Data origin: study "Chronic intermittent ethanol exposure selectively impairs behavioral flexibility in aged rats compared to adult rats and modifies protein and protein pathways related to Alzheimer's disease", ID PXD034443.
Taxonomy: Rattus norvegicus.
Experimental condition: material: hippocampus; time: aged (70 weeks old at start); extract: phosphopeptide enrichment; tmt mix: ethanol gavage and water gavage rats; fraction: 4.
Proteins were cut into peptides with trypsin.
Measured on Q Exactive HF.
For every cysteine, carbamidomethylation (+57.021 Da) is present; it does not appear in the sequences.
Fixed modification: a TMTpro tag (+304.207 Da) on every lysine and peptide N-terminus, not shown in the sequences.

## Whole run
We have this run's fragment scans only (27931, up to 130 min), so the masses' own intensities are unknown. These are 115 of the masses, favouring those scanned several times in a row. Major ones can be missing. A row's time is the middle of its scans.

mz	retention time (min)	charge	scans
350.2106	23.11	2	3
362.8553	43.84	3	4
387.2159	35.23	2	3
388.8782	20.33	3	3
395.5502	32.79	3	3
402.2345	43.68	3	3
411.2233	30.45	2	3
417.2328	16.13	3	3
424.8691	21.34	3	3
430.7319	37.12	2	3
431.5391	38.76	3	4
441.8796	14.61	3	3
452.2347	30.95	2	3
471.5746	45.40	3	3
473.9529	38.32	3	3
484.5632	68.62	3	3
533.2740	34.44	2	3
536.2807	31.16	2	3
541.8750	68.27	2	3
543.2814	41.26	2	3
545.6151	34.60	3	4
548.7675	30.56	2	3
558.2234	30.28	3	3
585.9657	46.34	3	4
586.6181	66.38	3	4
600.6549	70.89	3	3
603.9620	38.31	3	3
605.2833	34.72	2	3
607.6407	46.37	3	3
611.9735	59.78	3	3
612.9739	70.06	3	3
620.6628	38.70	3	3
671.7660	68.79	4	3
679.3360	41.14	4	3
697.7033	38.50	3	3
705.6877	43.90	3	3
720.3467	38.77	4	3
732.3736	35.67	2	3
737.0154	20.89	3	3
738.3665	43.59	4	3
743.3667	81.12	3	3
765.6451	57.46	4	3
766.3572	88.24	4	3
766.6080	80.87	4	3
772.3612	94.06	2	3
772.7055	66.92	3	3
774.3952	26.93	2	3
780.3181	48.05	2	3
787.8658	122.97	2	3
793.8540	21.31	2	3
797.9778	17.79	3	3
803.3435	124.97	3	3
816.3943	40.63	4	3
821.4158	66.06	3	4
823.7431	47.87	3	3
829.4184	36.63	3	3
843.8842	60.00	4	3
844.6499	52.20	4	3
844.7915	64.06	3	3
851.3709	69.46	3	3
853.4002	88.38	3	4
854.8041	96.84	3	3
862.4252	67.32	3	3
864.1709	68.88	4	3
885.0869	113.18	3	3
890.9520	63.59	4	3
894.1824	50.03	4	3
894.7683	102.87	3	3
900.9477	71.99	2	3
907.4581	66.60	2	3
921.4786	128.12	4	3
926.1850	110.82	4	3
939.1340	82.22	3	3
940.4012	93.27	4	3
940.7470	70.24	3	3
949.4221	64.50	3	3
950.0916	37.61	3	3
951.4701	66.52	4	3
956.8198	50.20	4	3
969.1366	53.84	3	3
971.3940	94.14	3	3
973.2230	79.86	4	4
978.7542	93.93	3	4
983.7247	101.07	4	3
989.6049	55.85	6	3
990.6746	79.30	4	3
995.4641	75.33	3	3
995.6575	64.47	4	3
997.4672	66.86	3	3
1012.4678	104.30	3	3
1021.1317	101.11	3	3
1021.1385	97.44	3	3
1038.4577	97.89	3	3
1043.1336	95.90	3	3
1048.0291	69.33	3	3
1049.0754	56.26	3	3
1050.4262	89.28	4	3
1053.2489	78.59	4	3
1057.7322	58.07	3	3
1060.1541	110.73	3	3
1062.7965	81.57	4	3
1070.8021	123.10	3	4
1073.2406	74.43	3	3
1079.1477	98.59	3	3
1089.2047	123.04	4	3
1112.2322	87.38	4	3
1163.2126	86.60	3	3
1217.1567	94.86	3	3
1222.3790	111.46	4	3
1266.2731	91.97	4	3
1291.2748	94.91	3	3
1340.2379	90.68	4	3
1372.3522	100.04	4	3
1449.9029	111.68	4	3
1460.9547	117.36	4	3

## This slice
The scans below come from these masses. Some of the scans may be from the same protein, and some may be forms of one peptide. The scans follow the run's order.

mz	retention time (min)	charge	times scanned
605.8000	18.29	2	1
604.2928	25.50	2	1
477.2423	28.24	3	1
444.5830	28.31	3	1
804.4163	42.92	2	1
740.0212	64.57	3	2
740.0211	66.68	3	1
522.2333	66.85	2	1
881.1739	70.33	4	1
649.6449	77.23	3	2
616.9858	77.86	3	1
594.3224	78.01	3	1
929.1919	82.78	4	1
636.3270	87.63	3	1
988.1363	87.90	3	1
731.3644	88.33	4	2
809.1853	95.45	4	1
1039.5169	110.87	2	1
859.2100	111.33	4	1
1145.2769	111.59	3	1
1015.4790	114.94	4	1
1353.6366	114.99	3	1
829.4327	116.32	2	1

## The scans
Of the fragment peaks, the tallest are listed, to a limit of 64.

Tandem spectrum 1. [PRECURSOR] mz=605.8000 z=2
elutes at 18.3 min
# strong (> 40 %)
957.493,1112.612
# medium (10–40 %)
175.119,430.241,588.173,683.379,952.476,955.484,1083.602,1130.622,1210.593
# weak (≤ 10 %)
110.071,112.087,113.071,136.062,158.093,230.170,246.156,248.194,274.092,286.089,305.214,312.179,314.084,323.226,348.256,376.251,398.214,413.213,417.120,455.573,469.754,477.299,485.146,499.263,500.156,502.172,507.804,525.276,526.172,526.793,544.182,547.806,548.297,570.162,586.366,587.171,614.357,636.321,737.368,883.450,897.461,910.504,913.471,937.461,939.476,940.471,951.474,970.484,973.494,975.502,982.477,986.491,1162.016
Match: ATHS(ph)PSAR
Assignment confidence: 99%
Source protein: Huntingtin-associated protein 1 (Hap1, P54256)
Peak annotations: 110.071 = imm H, 112.087 = imm R-NH3, 158.093 = y1-NH3, 175.119 = y1, 246.156 = y2, 305.214 = cleaved tag, 348.256 = a1, 376.251 = b1, 413.213 = y4-NH3, 430.241 = y4, 469.754 = b7-H3PO4++, 477.299 = b2, 499.263 = y5-H3PO4, 586.366 = a3, 614.357 = b3, 636.321 = y6-H3PO4, 683.379 = b4-H3PO4, 737.368 = y7-H3PO4, 1210.593 = precursor

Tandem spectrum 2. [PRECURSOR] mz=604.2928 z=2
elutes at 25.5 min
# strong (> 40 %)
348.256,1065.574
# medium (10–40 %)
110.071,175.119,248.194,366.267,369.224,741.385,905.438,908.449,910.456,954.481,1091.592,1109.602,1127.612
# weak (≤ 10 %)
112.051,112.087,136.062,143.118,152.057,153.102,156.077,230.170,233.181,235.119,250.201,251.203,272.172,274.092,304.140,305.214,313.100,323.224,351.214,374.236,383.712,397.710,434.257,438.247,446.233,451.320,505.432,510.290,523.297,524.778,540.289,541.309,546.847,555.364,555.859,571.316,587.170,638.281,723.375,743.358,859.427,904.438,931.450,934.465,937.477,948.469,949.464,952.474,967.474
Match: unassigned

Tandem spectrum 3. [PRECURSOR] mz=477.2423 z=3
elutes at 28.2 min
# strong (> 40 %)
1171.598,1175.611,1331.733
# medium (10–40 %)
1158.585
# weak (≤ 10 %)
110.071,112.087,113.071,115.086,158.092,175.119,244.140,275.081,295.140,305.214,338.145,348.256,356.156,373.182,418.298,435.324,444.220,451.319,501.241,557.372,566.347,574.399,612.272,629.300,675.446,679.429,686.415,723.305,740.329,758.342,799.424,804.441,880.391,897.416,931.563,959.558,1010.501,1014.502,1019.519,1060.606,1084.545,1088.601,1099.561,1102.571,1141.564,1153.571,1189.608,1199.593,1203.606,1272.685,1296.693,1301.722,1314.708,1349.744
Match: LREQGAES(ph)R
Assignment confidence: 90%
Source protein: Lamina-associated polypeptide 2, isoform beta (Tmpo, Q62733)
Peak annotations: 112.087 = imm R-NH3, 158.092 = y1-NH3, 175.119 = y1, 244.140 = y2-H3PO4, 305.214 = cleaved tag, 338.145 = y8+++, 373.182 = y3-H3PO4, 418.298 = b1, 444.220 = y4-H3PO4, 501.241 = y5-H3PO4, 557.372 = b2-NH3, 574.399 = b2, 629.300 = y6-H3PO4, 675.446 = a3, 686.415 = b3-NH3, 758.342 = y7-H3PO4, 931.563 = a6, 959.558 = b6, 1060.606 = a7, 1088.601 = b7

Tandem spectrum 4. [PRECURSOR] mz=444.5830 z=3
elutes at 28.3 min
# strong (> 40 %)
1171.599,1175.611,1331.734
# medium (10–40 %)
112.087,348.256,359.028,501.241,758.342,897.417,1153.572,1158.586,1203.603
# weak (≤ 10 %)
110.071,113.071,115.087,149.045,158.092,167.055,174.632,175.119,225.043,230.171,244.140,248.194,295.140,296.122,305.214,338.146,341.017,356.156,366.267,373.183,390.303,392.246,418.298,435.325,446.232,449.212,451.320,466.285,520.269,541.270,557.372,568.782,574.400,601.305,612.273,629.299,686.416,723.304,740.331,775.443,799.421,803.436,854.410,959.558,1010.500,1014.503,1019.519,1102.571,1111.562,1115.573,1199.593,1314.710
Compared with scan 3, this peptide measures about 97.98 Da lighter. Recurring here: scan 3's b1, b2, b6 and y1.
Match: LREQGAES(-h2o)R
Assignment confidence: 85%
Alternative assignments: none of these, 15%
Source protein: Lamina-associated polypeptide 2, isoform beta (Tmpo, Q62733)
Peak annotations: 112.087 = imm R-NH3, 158.092 = y1-NH3, 175.119 = y1, 244.140 = y2, 305.214 = cleaved tag, 356.156 = y3-NH3, 373.183 = y3, 390.303 = a1, 418.298 = b1, 449.212 = y8-NH3++, 501.241 = y5, 557.372 = b2-NH3, 574.400 = b2, 612.273 = y6-NH3, 629.299 = y6, 686.416 = b3-NH3, 740.331 = y7-H2O, 758.342 = y7, 897.417 = y8-NH3, 959.558 = b6, 1331.734 = precursor

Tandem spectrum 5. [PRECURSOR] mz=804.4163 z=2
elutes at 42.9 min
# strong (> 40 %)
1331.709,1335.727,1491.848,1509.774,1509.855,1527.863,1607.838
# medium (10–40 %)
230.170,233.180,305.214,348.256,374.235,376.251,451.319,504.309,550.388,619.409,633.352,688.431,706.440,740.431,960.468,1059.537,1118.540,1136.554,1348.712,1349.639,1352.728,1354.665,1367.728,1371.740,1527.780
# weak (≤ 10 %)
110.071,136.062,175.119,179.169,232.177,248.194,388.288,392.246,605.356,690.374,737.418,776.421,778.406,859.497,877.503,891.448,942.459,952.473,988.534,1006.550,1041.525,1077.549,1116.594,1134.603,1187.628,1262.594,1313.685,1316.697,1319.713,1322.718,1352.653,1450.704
Match: AQEGNSS(ph)VK
Assignment confidence: 98%
Source protein: Thyroid hormone receptor interactor 4 (Trip4, A0ABK0LWZ7)
Peak annotations: 305.214 = cleaved tag, 348.256 = a1, 376.251 = b1, 451.319 = y1, 504.309 = b2, 550.388 = y2, 605.356 = a3, 619.409 = y3-H3PO4, 633.352 = b3, 690.374 = b4, 706.440 = y4-H3PO4, 877.503 = y6-H3PO4, 891.448 = b6, 960.468 = b7-H3PO4, 1006.550 = y7-H3PO4, 1059.537 = b8-H3PO4, 1134.603 = y8-H3PO4

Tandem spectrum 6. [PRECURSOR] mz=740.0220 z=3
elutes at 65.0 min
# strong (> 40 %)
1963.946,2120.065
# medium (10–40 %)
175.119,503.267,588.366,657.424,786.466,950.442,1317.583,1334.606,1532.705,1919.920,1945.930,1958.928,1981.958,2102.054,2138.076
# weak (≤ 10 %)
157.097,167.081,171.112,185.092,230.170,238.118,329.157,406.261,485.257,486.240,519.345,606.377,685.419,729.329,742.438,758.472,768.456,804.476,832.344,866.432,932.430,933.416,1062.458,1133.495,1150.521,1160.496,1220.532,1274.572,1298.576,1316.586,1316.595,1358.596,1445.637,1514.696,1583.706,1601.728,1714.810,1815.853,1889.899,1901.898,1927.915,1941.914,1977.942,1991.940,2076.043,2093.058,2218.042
Match: TLSPT(ph)PSAEGFQDGRDR
Assignment confidence: 55%
Alternative assignments: TLS(ph)PTPSAEGFQDGRDR, 45%
The doubt is over which residue is modified.
Source protein: Actin-binding LIM protein 1 (Ablim1, A0A8I5Y6A1)
Peak annotations for the first candidate: 175.119 = y1, 329.157 = int(DGR), 406.261 = b1, 485.257 = y4-H2O, 486.240 = y4-NH3, 503.267 = y4, 519.345 = b2, 588.366 = b3-H2O, 606.377 = b3, 685.419 = b4-H2O, 729.329 = y6-NH3, 786.466 = b5-H3PO4, 866.432 = b5-H2O, 932.430 = y8-H2O, 933.416 = y8-NH3, 950.442 = y8, 1062.458 = y9-NH3, 1133.495 = y10-NH3, 1150.521 = y10, 1220.532 = y11-NH3, 1316.595 = y12-H2O, 1317.583 = y12-NH3, 1334.606 = y12, 1514.696 = y14-H3PO4, 1601.728 = y15-H3PO4, 1714.810 = y16-H3PO4, 2218.042 = precursor

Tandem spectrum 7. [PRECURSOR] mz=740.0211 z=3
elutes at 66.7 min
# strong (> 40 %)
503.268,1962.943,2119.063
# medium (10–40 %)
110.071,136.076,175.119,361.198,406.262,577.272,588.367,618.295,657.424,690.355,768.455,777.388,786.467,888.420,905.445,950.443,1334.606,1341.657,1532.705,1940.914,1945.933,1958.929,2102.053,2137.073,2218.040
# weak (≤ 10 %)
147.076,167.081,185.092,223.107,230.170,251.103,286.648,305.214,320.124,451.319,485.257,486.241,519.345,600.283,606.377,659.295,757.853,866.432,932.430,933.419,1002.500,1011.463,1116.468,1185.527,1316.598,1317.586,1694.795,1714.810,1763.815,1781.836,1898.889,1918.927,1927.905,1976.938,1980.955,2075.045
Match: TLSPT(ph)PSAEGFQDGRDR
Assignment confidence: 80%
Alternative assignments: TLS(ph)PTPSAEGFQDGRDR, 20%
The doubt is over which residue is modified.
Source protein: Actin-binding LIM protein 1 (Ablim1, A0A8I5Y6A1)
Peak annotations for the first candidate: 175.119 = y1, 305.214 = cleaved tag, 406.262 = b1, 485.257 = y4-H2O, 486.241 = y4-NH3, 503.268 = y4, 519.345 = b2, 588.367 = b3-H2O, 600.283 = y5-H2O, 606.377 = b3, 618.295 = y5, 659.295 = y12-NH3++, 757.853 = y14-H3PO4++, 786.467 = b5-H3PO4, 866.432 = b5-H2O, 932.430 = y8-H2O, 933.419 = y8-NH3, 950.443 = y8, 1316.598 = y12-H2O, 1317.586 = y12-NH3, 1334.606 = y12, 1714.810 = y16-H3PO4, 2218.040 = precursor

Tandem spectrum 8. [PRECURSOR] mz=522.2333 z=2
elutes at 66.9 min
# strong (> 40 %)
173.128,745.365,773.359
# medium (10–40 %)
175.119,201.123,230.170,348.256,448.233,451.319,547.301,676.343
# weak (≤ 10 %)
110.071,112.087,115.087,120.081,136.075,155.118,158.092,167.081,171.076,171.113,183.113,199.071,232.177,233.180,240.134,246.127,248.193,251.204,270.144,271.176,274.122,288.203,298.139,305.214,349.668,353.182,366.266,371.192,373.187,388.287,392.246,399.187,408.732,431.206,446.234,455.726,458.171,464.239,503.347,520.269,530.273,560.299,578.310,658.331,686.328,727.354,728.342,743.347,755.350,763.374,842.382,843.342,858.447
Match: none found

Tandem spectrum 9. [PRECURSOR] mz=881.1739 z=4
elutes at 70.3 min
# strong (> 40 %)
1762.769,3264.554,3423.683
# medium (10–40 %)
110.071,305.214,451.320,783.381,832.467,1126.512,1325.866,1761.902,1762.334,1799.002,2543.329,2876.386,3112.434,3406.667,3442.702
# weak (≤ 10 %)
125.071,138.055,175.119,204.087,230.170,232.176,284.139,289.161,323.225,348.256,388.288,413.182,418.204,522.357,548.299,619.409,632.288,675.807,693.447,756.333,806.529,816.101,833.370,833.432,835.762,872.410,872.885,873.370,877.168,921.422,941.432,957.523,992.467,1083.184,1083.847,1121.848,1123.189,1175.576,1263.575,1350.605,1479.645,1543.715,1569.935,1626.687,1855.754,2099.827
Match: QNGSNDS(ph)DRYSDNDEDSKIELK
Assignment confidence: 25%
Alternative assignments: QNGSNDSDRY(ph)SDNDEDSKIELK, 20%; QNGSNDSDRYS(ph)DNDEDSKIELK, 20%; QNGS(ph)NDSDRYSDNDEDSKIELK, 15%
The doubt is over which residue is modified.
Source protein: Lamina-associated polypeptide 2, isoform beta (Tmpo, Q62733)
Peak annotations for the first candidate: 305.214 = cleaved tag, 451.320 = y1, 693.447 = y3, 806.529 = y4, 957.523 = y11++, 992.467 = y20+++, 1325.866 = y6, 1479.645 = b20++, 1569.935 = y8, 1799.002 = y10

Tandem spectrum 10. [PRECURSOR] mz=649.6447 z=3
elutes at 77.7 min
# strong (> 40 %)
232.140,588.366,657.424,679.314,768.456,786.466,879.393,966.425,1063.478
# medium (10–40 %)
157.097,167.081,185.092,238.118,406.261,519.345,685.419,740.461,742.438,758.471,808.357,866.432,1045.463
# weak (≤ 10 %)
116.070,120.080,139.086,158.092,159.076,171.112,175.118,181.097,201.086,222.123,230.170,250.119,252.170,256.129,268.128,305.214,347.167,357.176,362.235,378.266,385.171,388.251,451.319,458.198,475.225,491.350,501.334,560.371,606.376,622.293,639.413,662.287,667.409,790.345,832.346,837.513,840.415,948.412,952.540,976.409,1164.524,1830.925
Match: TLS(ph)PTPSAEGFQDGR
Assignment confidence: 98%
Source protein: Actin-binding LIM protein 1 (Ablim1, A0A8I5Y6A1)
Peak annotations: 120.080 = imm F, 157.097 = int(PS-CO), 158.092 = y1-NH3, 159.076 = int(SA), 167.081 = int(PS-H2O), 175.118 = y1, 185.092 = int(PS), 201.086 = int(AE), 232.140 = y2, 238.118 = y4++, 256.129 = int(PSA), 305.214 = cleaved tag, 347.167 = y3, 357.176 = int(TPSA), 378.266 = a1, 385.171 = int(PSAE), 406.261 = b1, 458.198 = y4-NH3, 475.225 = y4, 491.350 = a2, 501.334 = b2-H2O, 519.345 = b2, 588.366 = b3-H3PO4, 622.293 = y5, 662.287 = y6-NH3, 679.314 = y6, 685.419 = b4-H3PO4, 786.466 = b5-H3PO4, 790.345 = y7-H2O, 808.357 = y7, 866.432 = b5-H2O, 879.393 = y8, 948.412 = y9-H2O, 966.425 = y9, 1045.463 = y10-H2O, 1063.478 = y10, 1164.524 = y11

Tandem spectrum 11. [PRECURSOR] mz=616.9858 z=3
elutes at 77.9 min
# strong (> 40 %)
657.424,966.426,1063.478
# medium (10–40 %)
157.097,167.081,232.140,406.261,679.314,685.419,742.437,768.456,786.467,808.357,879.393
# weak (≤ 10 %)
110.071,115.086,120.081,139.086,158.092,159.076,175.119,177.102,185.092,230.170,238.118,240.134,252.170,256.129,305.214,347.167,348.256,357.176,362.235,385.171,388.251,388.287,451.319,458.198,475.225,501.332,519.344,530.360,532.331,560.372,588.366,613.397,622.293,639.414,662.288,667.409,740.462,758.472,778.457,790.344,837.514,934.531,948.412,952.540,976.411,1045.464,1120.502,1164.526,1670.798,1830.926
Against scan 10, this peptide measures about 97.98 Da lighter. Shared peaks include that scan's y4++, y5, y6, y7, y8, y9, y10 and y11.
Match: TLS(-h2o)PTPSAEGFQDGR
Assignment confidence: 90%
Source protein: Actin-binding LIM protein 1 (Ablim1, A0A8I5Y6A1)
Peak annotations: 120.081 = imm F, 139.086 = int(S(-h2o)P-CO), 157.097 = int(PS-CO), 158.092 = y1-NH3, 159.076 = int(SA), 167.081 = int(S(-h2o)P), 175.119 = y1, 185.092 = int(PS), 232.140 = y2, 238.118 = y4++, 256.129 = int(PSA), 305.214 = cleaved tag, 347.167 = y3, 357.176 = int(TPSA), 385.171 = int(PSAE), 406.261 = b1, 458.198 = y4-NH3, 475.225 = y4, 501.332 = b2-H2O, 519.344 = b2, 560.372 = a3, 588.366 = b3, 622.293 = y5, 657.424 = a4, 662.288 = y6-NH3, 667.409 = b4-H2O, 679.314 = y6, 685.419 = b4, 758.472 = a5, 768.456 = b5-H2O, 786.467 = b5, 790.344 = y7-H2O, 808.357 = y7, 879.393 = y8, 948.412 = y9-H2O, 952.540 = b7-H2O, 966.426 = y9, 1045.464 = y10-H2O, 1063.478 = y10, 1164.526 = y11

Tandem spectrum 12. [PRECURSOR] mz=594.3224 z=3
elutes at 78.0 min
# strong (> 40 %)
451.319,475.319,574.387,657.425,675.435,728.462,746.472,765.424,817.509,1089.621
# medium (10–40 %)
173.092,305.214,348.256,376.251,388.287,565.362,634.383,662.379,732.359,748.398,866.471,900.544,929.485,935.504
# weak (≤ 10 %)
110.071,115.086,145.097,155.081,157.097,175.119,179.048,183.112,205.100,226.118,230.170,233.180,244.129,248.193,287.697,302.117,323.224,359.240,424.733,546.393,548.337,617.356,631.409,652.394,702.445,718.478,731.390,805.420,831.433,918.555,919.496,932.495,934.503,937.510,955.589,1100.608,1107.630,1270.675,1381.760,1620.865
Match: AVVTAATMS(ph)NK
Assignment confidence: 99%
Source protein: Metabotropic glutamate receptor 4 (Grm4, P31423)
Peak annotations: 145.097 = int(TA-CO), 155.081 = int(TA-H2O), 173.092 = int(TA), 226.118 = int(TAA-H2O), 244.129 = int(TAA), 305.214 = cleaved tag, 348.256 = a1, 376.251 = b1, 451.319 = y1, 475.319 = b2, 546.393 = a3, 548.337 = y2-NH3, 565.362 = y2, 574.387 = b3, 634.383 = y3-H3PO4, 657.425 = b4-H2O, 675.435 = b4, 718.478 = a5, 728.462 = b5-H2O, 732.359 = y3, 746.472 = b5, 765.424 = y4-H3PO4, 817.509 = b6, 866.471 = y5-H3PO4, 900.544 = b7-H2O, 918.555 = b7, 937.510 = y6-H3PO4

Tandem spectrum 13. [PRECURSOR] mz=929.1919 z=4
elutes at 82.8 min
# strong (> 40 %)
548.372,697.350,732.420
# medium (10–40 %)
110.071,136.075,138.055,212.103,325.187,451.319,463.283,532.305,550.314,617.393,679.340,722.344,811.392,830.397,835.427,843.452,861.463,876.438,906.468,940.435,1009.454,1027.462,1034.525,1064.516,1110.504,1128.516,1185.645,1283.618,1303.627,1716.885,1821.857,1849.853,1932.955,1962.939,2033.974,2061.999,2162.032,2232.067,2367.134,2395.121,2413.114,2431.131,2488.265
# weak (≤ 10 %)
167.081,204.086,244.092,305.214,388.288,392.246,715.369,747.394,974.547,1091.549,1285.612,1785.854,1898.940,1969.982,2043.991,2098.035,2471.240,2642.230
Match: SASM(ox)NESTPTGITDHIAQGPDPNLEDS(ph)PK
Assignment confidence: 99%
Source protein: OCIA domain-containing protein 1 (Ociad1, Q5XIG4)
Peak annotations: 110.071 = imm H, 212.103 = int(PN), 244.092 = int(NE), 305.214 = cleaved tag, 325.187 = int(PNL), 392.246 = b1, 451.319 = y1, 463.283 = b2, 532.305 = b3-H2O, 548.372 = y2, 550.314 = b3, 617.393 = y3-H3PO4, 679.340 = b4-H2O, 697.350 = b4, 715.369 = y3, 732.420 = y4-H3PO4, 747.394 = b5-CH4SO, 811.392 = b5, 830.397 = y4, 861.463 = y5-H3PO4, 876.438 = b6-CH4SO, 940.435 = b6, 974.547 = y6-H3PO4, 1009.454 = b7-H2O, 1027.462 = b7, 1064.516 = b8-CH4SO, 1110.504 = b8-H2O, 1128.516 = b8, 1185.645 = y8-H3PO4, 1283.618 = y8, 1785.854 = b15-CH4SO, 1821.857 = a15, 1849.853 = b15, 1898.940 = b16-CH4SO, 1962.939 = b16, 1969.982 = b17-CH4SO, 2033.974 = b17, 2098.035 = b18-CH4SO, 2162.032 = b18, 2367.134 = b21-CH4SO, 2413.114 = b21-H2O, 2431.131 = b21, 2488.265 = y21-H3PO4, 2642.230 = b23

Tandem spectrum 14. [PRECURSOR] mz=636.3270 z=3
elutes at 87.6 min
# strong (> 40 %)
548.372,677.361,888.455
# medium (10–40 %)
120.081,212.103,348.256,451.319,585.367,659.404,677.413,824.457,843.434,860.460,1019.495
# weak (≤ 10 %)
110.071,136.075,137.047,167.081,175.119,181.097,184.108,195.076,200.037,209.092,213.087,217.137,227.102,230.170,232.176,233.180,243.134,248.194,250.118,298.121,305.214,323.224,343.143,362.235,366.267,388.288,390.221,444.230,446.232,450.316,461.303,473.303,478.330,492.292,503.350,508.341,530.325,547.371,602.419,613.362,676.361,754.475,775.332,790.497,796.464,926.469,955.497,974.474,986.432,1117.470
Match: GVS(ph)M(ox)PNMLEPK
Assignment confidence: 99%
Source protein: Actin-binding LIM protein 1 (Ablim1, A0A8I5Y6A1)
Peak annotations: 184.108 = int(PN-CO), 209.092 = int(EP-H2O), 212.103 = int(PN), 227.102 = int(EP), 243.134 = int(LE), 305.214 = cleaved tag, 343.143 = int(PNM), 362.235 = b1, 451.319 = y1, 461.303 = b2, 530.325 = b3-H3PO4, 548.372 = y2, 659.404 = y3-H2O, 677.361 = b4-H3PO4, 677.413 = y3, 775.332 = b4, 790.497 = y4, 888.455 = b6-H3PO4, 986.432 = b6, 1019.495 = b7-H3PO4, 1117.470 = b7

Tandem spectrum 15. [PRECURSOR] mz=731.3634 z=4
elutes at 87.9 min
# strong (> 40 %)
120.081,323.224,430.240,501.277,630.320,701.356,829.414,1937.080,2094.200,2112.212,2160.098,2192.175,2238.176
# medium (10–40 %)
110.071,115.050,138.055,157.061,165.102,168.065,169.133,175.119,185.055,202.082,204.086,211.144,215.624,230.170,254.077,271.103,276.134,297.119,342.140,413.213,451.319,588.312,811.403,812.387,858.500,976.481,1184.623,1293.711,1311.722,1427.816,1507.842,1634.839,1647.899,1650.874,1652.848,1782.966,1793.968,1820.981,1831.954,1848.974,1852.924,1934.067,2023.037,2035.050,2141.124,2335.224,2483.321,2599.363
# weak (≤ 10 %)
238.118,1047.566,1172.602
Match: SNS(ph)APLIHGLSDSSPVFQAEAPSAR
Assignment confidence: 65%
Alternative assignments: S(ph)NSAPLIHGLSDSSPVFQAEAPSAR, 25%
The doubt is over which residue is modified.
Source protein: P2R1A-PPP2R2A-interacting phosphatase regulator 1 (Pabir1, Q6AYT4)
Peak annotations for the first candidate: 110.071 = imm H, 120.081 = imm F, 175.119 = y1, 215.624 = y4++, 413.213 = y4-NH3, 430.240 = y4, 501.277 = y5, 630.320 = y6, 701.356 = y7, 811.403 = y8-H2O, 812.387 = y8-NH3, 829.414 = y8, 976.481 = y9, 1172.602 = y11, 1652.848 = b14-H3PO4, 1848.974 = b16-H3PO4

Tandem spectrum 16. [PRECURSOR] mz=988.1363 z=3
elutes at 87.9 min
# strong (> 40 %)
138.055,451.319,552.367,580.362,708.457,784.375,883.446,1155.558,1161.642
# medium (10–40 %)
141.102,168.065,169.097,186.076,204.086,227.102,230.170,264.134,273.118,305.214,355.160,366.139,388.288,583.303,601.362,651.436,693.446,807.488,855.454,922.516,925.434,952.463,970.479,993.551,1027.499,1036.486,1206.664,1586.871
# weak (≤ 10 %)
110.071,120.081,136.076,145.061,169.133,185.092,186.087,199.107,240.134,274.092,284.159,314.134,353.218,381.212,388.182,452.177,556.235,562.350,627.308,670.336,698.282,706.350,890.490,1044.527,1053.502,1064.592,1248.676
Match: YDSNVSGQSS(ph)FGTSPAADNIEK
Assignment confidence: 55%
Alternative assignments: YDSNVSGQS(ph)SFGTSPAADNIEK, 20%; YDSNVSGQSSFGTS(ph)PAADNIEK, 15%; YDSNVSGQSSFGT(ph)SPAADNIEK, 10%
The doubt is over which residue is modified.
Source protein: OCIA domain-containing protein 1 (Ociad1, Q5XIG4)
Peak annotations for the first candidate: 120.081 = imm F, 136.076 = imm Y, 141.102 = int(PA-CO), 145.061 = int(SG), 169.097 = int(PA), 185.092 = int(SP), 186.087 = int(GQ), 240.134 = int(PAA), 273.118 = int(SGQ), 305.214 = cleaved tag, 355.160 = int(PAAD), 388.182 = int(SNVS), 451.319 = y1, 562.350 = y2-H2O, 580.362 = y2, 583.303 = b2, 670.336 = b3, 693.446 = y3, 784.375 = b4, 807.488 = y4, 855.454 = a5, 883.446 = b5, 922.516 = y5, 952.463 = b6-H2O, 970.479 = b6, 993.551 = y6, 1027.499 = b7, 1064.592 = y7, 1155.558 = b8, 1161.642 = y8, 1248.676 = y9

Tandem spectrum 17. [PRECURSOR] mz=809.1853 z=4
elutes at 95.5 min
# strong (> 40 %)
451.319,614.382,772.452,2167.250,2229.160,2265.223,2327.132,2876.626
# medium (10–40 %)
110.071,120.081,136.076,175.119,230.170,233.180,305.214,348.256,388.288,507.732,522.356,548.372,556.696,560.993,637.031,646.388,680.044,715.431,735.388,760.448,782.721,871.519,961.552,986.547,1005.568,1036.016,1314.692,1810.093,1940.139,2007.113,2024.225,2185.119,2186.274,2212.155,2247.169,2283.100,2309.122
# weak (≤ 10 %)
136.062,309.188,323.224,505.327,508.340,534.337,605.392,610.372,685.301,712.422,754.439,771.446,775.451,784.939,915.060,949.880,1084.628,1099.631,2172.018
Match: no peptide assigned

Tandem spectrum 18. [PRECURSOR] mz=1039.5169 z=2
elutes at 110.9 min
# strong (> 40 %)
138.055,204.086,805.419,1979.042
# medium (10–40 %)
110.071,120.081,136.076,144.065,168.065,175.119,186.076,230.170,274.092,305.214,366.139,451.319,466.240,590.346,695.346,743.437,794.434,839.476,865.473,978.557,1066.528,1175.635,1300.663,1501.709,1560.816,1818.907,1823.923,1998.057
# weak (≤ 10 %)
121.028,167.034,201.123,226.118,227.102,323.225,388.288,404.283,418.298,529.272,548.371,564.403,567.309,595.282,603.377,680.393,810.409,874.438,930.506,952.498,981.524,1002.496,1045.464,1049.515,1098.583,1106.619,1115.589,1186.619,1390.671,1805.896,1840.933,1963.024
Match: DFLNALQS(ph)PIEYQR
Assignment confidence: 99%
Source protein: Kalirin (Kalrn, P97924) (or a close relative)
Peak annotations: 120.081 = imm F, 136.076 = imm Y, 175.119 = y1, 305.214 = cleaved tag, 466.240 = y3, 567.309 = b2, 595.282 = y4, 680.393 = b3, 794.434 = b4, 805.419 = y6, 865.473 = b5, 874.438 = y7-H3PO4, 978.557 = b6, 1002.496 = y8-H3PO4, 1106.619 = b7, 1115.589 = y9-H3PO4, 1175.635 = b8-H3PO4, 1186.619 = y10-H3PO4, 1300.663 = y11-H3PO4, 1560.816 = y13-H3PO4

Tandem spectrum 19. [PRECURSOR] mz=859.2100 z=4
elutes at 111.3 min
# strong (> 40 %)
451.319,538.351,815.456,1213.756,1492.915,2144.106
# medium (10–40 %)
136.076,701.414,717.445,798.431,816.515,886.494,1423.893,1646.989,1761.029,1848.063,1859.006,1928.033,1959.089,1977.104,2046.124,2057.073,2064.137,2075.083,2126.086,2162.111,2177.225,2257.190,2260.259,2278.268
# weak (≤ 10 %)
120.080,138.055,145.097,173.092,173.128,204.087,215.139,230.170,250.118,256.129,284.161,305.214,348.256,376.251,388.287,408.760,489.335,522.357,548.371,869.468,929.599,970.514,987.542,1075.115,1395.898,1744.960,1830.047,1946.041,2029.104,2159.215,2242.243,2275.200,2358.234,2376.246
Match: ALLDVLQRPLS(ph)PGNSESLTATANYSK
Assignment confidence: 99%
Source protein: Kalirin (Kalrn, P97924)
Peak annotations: 136.076 = imm Y, 145.097 = int(TA-CO), 173.092 = int(TA), 215.139 = int(LT), 305.214 = cleaved tag, 348.256 = a1, 376.251 = b1, 451.319 = y1, 489.335 = b2, 538.351 = y2, 701.414 = y3, 717.445 = b4, 798.431 = y4-NH3, 815.456 = y4, 816.515 = b5, 869.468 = y5-NH3, 886.494 = y5, 929.599 = b6, 970.514 = y6-NH3, 987.542 = y6, 1213.756 = b8, 1395.898 = a10, 1423.893 = b10, 1492.915 = b11-H3PO4, 1646.989 = b13-H3PO4, 1744.960 = b13, 1761.029 = b14-H3PO4, 1848.063 = b15-H3PO4, 1859.006 = b14, 1928.033 = b15-H2O, 1946.041 = b15, 1977.104 = b16-H3PO4, 2057.073 = b16-H2O, 2064.137 = b17-H3PO4, 2075.083 = b16, 2144.106 = b17-H2O, 2162.111 = b17, 2177.225 = b18-H3PO4, 2257.190 = b18-H2O, 2275.200 = b18, 2278.268 = b19-H3PO4, 2358.234 = b19-H2O, 2376.246 = b19

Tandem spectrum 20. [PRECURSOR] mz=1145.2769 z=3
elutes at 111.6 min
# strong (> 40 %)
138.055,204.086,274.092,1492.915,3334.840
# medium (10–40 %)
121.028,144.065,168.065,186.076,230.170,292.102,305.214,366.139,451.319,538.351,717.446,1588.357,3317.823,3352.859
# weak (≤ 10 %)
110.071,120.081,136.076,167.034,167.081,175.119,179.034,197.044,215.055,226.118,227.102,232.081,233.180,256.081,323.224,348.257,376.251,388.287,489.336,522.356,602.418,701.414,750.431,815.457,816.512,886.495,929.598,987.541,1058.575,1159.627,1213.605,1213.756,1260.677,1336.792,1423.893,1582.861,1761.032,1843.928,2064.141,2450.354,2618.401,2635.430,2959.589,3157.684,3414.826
The same neutral mass as scan 19, in a different charge state and at about the same time. Shared peaks include that scan's b8, b10, y1, y2, y3, y4, y5 and y6.
Match: ALLDVLQRPLS(ph)PGNSESLTATANYSK
Assignment confidence: 98%
Source protein: Kalirin (Kalrn, P97924)
Peak annotations: 136.076 = imm Y, 305.214 = cleaved tag, 348.257 = a1, 376.251 = b1, 451.319 = y1, 489.336 = b2, 538.351 = y2, 602.418 = b3, 701.414 = y3, 717.446 = b4, 815.457 = y4, 816.512 = b5, 886.495 = y5, 929.598 = b6, 987.541 = y6, 1058.575 = y7, 1159.627 = y8, 1213.756 = b8, 1260.677 = y21-H3PO4++, 1423.893 = b10, 1492.915 = b11-H3PO4, 1761.032 = b14-H3PO4, 1843.928 = y15, 2064.141 = b17-H3PO4, 2450.354 = b21-H3PO4, 2635.430 = b23-H3PO4

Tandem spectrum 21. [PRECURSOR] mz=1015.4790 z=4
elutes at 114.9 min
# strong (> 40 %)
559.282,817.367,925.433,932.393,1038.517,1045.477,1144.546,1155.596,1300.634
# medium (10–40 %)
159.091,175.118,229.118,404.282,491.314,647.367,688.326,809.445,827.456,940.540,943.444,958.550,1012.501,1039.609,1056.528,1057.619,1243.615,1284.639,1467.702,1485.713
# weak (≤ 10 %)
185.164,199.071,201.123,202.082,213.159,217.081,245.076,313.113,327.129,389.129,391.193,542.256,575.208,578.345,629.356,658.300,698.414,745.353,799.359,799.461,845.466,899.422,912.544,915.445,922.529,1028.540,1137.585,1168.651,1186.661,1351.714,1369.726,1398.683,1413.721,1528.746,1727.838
Match: VSSS(ph)PTLVENSLEQSEWGSEDLGVVIDEEPASER
Assignment confidence: 95%
Source protein: Echinoderm microtubule-associated protein-like 4 (Eml4, A0A0G2K2Z0)
Peak annotations: 159.091 = imm W, 175.118 = y1, 185.164 = int(LV-CO), 199.071 = int(SE-H2O), 201.123 = int(SL), 202.082 = int(NS), 213.159 = int(LV), 217.081 = int(SE), 229.118 = int(VE), 245.076 = int(ED), 389.129 = int(GSED), 391.193 = y3, 404.282 = b1, 491.314 = b2, 542.256 = y5-NH3, 559.282 = y5, 578.345 = b3, 647.367 = b4-H3PO4, 688.326 = y6, 799.359 = y7-H2O, 817.367 = y7, 845.466 = b6-H3PO4, 915.445 = a6, 925.433 = b6-H2O, 932.393 = y8, 943.444 = b6, 958.550 = b7-H3PO4, 1038.517 = b7-H2O, 1045.477 = y9, 1056.528 = b7, 1057.619 = b8-H3PO4, 1137.585 = b8-H2O, 1144.546 = y10, 1155.596 = b8, 1186.661 = b9-H3PO4, 1243.615 = y11, 1284.639 = b9, 1300.634 = y12, 1398.683 = b10, 1413.721 = y13, 1467.702 = b11-H2O, 1485.713 = b11, 1528.746 = y14, 1727.838 = b13

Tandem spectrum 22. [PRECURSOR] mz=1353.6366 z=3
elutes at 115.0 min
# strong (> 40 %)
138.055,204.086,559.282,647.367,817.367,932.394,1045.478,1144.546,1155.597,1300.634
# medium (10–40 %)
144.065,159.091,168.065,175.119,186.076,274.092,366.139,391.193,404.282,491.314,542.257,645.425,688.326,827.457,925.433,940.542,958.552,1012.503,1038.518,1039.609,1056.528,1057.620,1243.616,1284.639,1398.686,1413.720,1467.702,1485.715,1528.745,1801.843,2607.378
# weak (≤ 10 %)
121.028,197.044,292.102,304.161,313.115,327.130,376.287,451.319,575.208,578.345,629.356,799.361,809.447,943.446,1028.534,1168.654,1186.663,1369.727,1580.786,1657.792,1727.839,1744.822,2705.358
The same neutral mass as scan 21, in a different charge state and at about the same time. Shared peaks include scan 21's y7, y8, y9, y10, y11, y12, y13 and y14.
Match: VSSS(ph)PTLVENSLEQSEWGSEDLGVVIDEEPASER
Assignment confidence: 98%
Source protein: Echinoderm microtubule-associated protein-like 4 (Eml4, A0A0G2K2Z0)
Peak annotations: 159.091 = imm W, 175.119 = y1, 304.161 = y2, 376.287 = a1, 391.193 = y3, 404.282 = b1, 491.314 = b2, 542.257 = y5-NH3, 559.282 = y5, 578.345 = b3, 647.367 = b4-H3PO4, 688.326 = y6, 799.361 = y7-H2O, 817.367 = y7, 925.433 = b6-H2O, 932.394 = y8, 943.446 = b6, 958.552 = b7-H3PO4, 1028.534 = a7, 1038.518 = b7-H2O, 1045.478 = y9, 1056.528 = b7, 1057.620 = b8-H3PO4, 1144.546 = y10, 1155.597 = b8, 1186.663 = b9-H3PO4, 1243.616 = y11, 1284.639 = b9, 1300.634 = y12, 1398.686 = b10, 1413.720 = y13, 1467.702 = b11-H2O, 1485.715 = b11, 1528.745 = y14, 1580.786 = b12-H2O, 1657.792 = y15, 1727.839 = b13, 1744.822 = y16, 1801.843 = y17

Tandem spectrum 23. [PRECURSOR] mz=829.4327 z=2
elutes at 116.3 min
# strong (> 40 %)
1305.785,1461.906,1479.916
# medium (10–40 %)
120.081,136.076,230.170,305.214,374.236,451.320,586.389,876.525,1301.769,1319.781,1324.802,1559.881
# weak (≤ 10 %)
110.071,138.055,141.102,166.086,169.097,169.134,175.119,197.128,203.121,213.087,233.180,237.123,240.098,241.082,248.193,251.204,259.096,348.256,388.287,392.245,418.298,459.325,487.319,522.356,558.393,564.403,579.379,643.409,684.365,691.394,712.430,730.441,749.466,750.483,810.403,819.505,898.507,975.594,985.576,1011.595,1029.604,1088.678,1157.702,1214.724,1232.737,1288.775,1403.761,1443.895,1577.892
Match: no confident match

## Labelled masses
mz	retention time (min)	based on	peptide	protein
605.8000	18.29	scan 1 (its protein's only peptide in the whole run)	ATHS(ph)PSAR	Hap1 (rests on one peptide)
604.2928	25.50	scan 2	unlabelled	-
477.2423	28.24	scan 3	LREQGAES(ph)R	Tmpo
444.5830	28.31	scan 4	LREQGAES(-h2o)R	Tmpo
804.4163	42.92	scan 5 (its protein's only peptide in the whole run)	AQEGNSS(ph)VK	Trip4 (rests on one peptide)
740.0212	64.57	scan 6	TLSPT(ph)PSAEGFQDGRDR (site uncertain)	Ablim1
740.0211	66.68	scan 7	TLSPT(ph)PSAEGFQDGRDR (site uncertain)	Ablim1
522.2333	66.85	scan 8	unlabelled	-
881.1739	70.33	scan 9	QNGSNDS(ph)DRYSDNDEDSKIELK (site uncertain)	Tmpo
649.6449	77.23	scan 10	TLS(ph)PTPSAEGFQDGR	Ablim1
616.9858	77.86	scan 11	TLS(-h2o)PTPSAEGFQDGR	Ablim1
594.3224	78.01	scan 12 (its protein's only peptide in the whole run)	AVVTAATMS(ph)NK	Grm4 (rests on one peptide)
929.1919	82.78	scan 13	SASM(ox)NESTPTGITDHIAQGPDPNLEDS(ph)PK	Ociad1
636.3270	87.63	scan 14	GVS(ph)M(ox)PNMLEPK	Ablim1
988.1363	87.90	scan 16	YDSNVSGQSS(ph)FGTSPAADNIEK (site uncertain)	Ociad1
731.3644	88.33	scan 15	SNS(ph)APLIHGLSDSSPVFQAEAPSAR (site uncertain)	Pabir1
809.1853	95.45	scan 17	unlabelled	-
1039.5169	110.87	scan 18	DFLNALQS(ph)PIEYQR	Kalrn (or a close relative)
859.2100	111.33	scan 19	ALLDVLQRPLS(ph)PGNSESLTATANYSK	Kalrn
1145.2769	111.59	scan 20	ALLDVLQRPLS(ph)PGNSESLTATANYSK	Kalrn
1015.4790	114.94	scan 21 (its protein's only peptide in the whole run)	VSSS(ph)PTLVENSLEQSEWGSEDLGVVIDEEPASER	Eml4 (rests on one peptide)
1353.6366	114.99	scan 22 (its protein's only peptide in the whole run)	VSSS(ph)PTLVENSLEQSEWGSEDLGVVIDEEPASER	Eml4 (rests on one peptide)
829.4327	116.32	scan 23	unlabelled	-

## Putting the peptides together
- Scans 3, 4 and 9: 2 peptides of Lamina-associated polypeptide 2, isoform beta (Tmpo, Q62733). These scans cover residues 148-156 and 173-194 of its 452 residues.
- Scans 6, 7, 10, 11 and 14: 3 peptides of Actin-binding LIM protein 1 (Ablim1, A0A8I5Y6A1). These scans cover residues 500-516 and 815-825 of its 889 residues.
- Scans 13 and 16: 2 peptides of OCIA domain-containing protein 1 (Ociad1, Q5XIG4). These scans cover residues 134-155 and 167-195 of its 247 residues.
- Scans 18, 19 and 20: 2 peptides of Kalirin (Kalrn, P97924). These scans cover residues 459-484 and 2202-2215 of its 2959 residues. 1 of the peptides could also come from a close relative.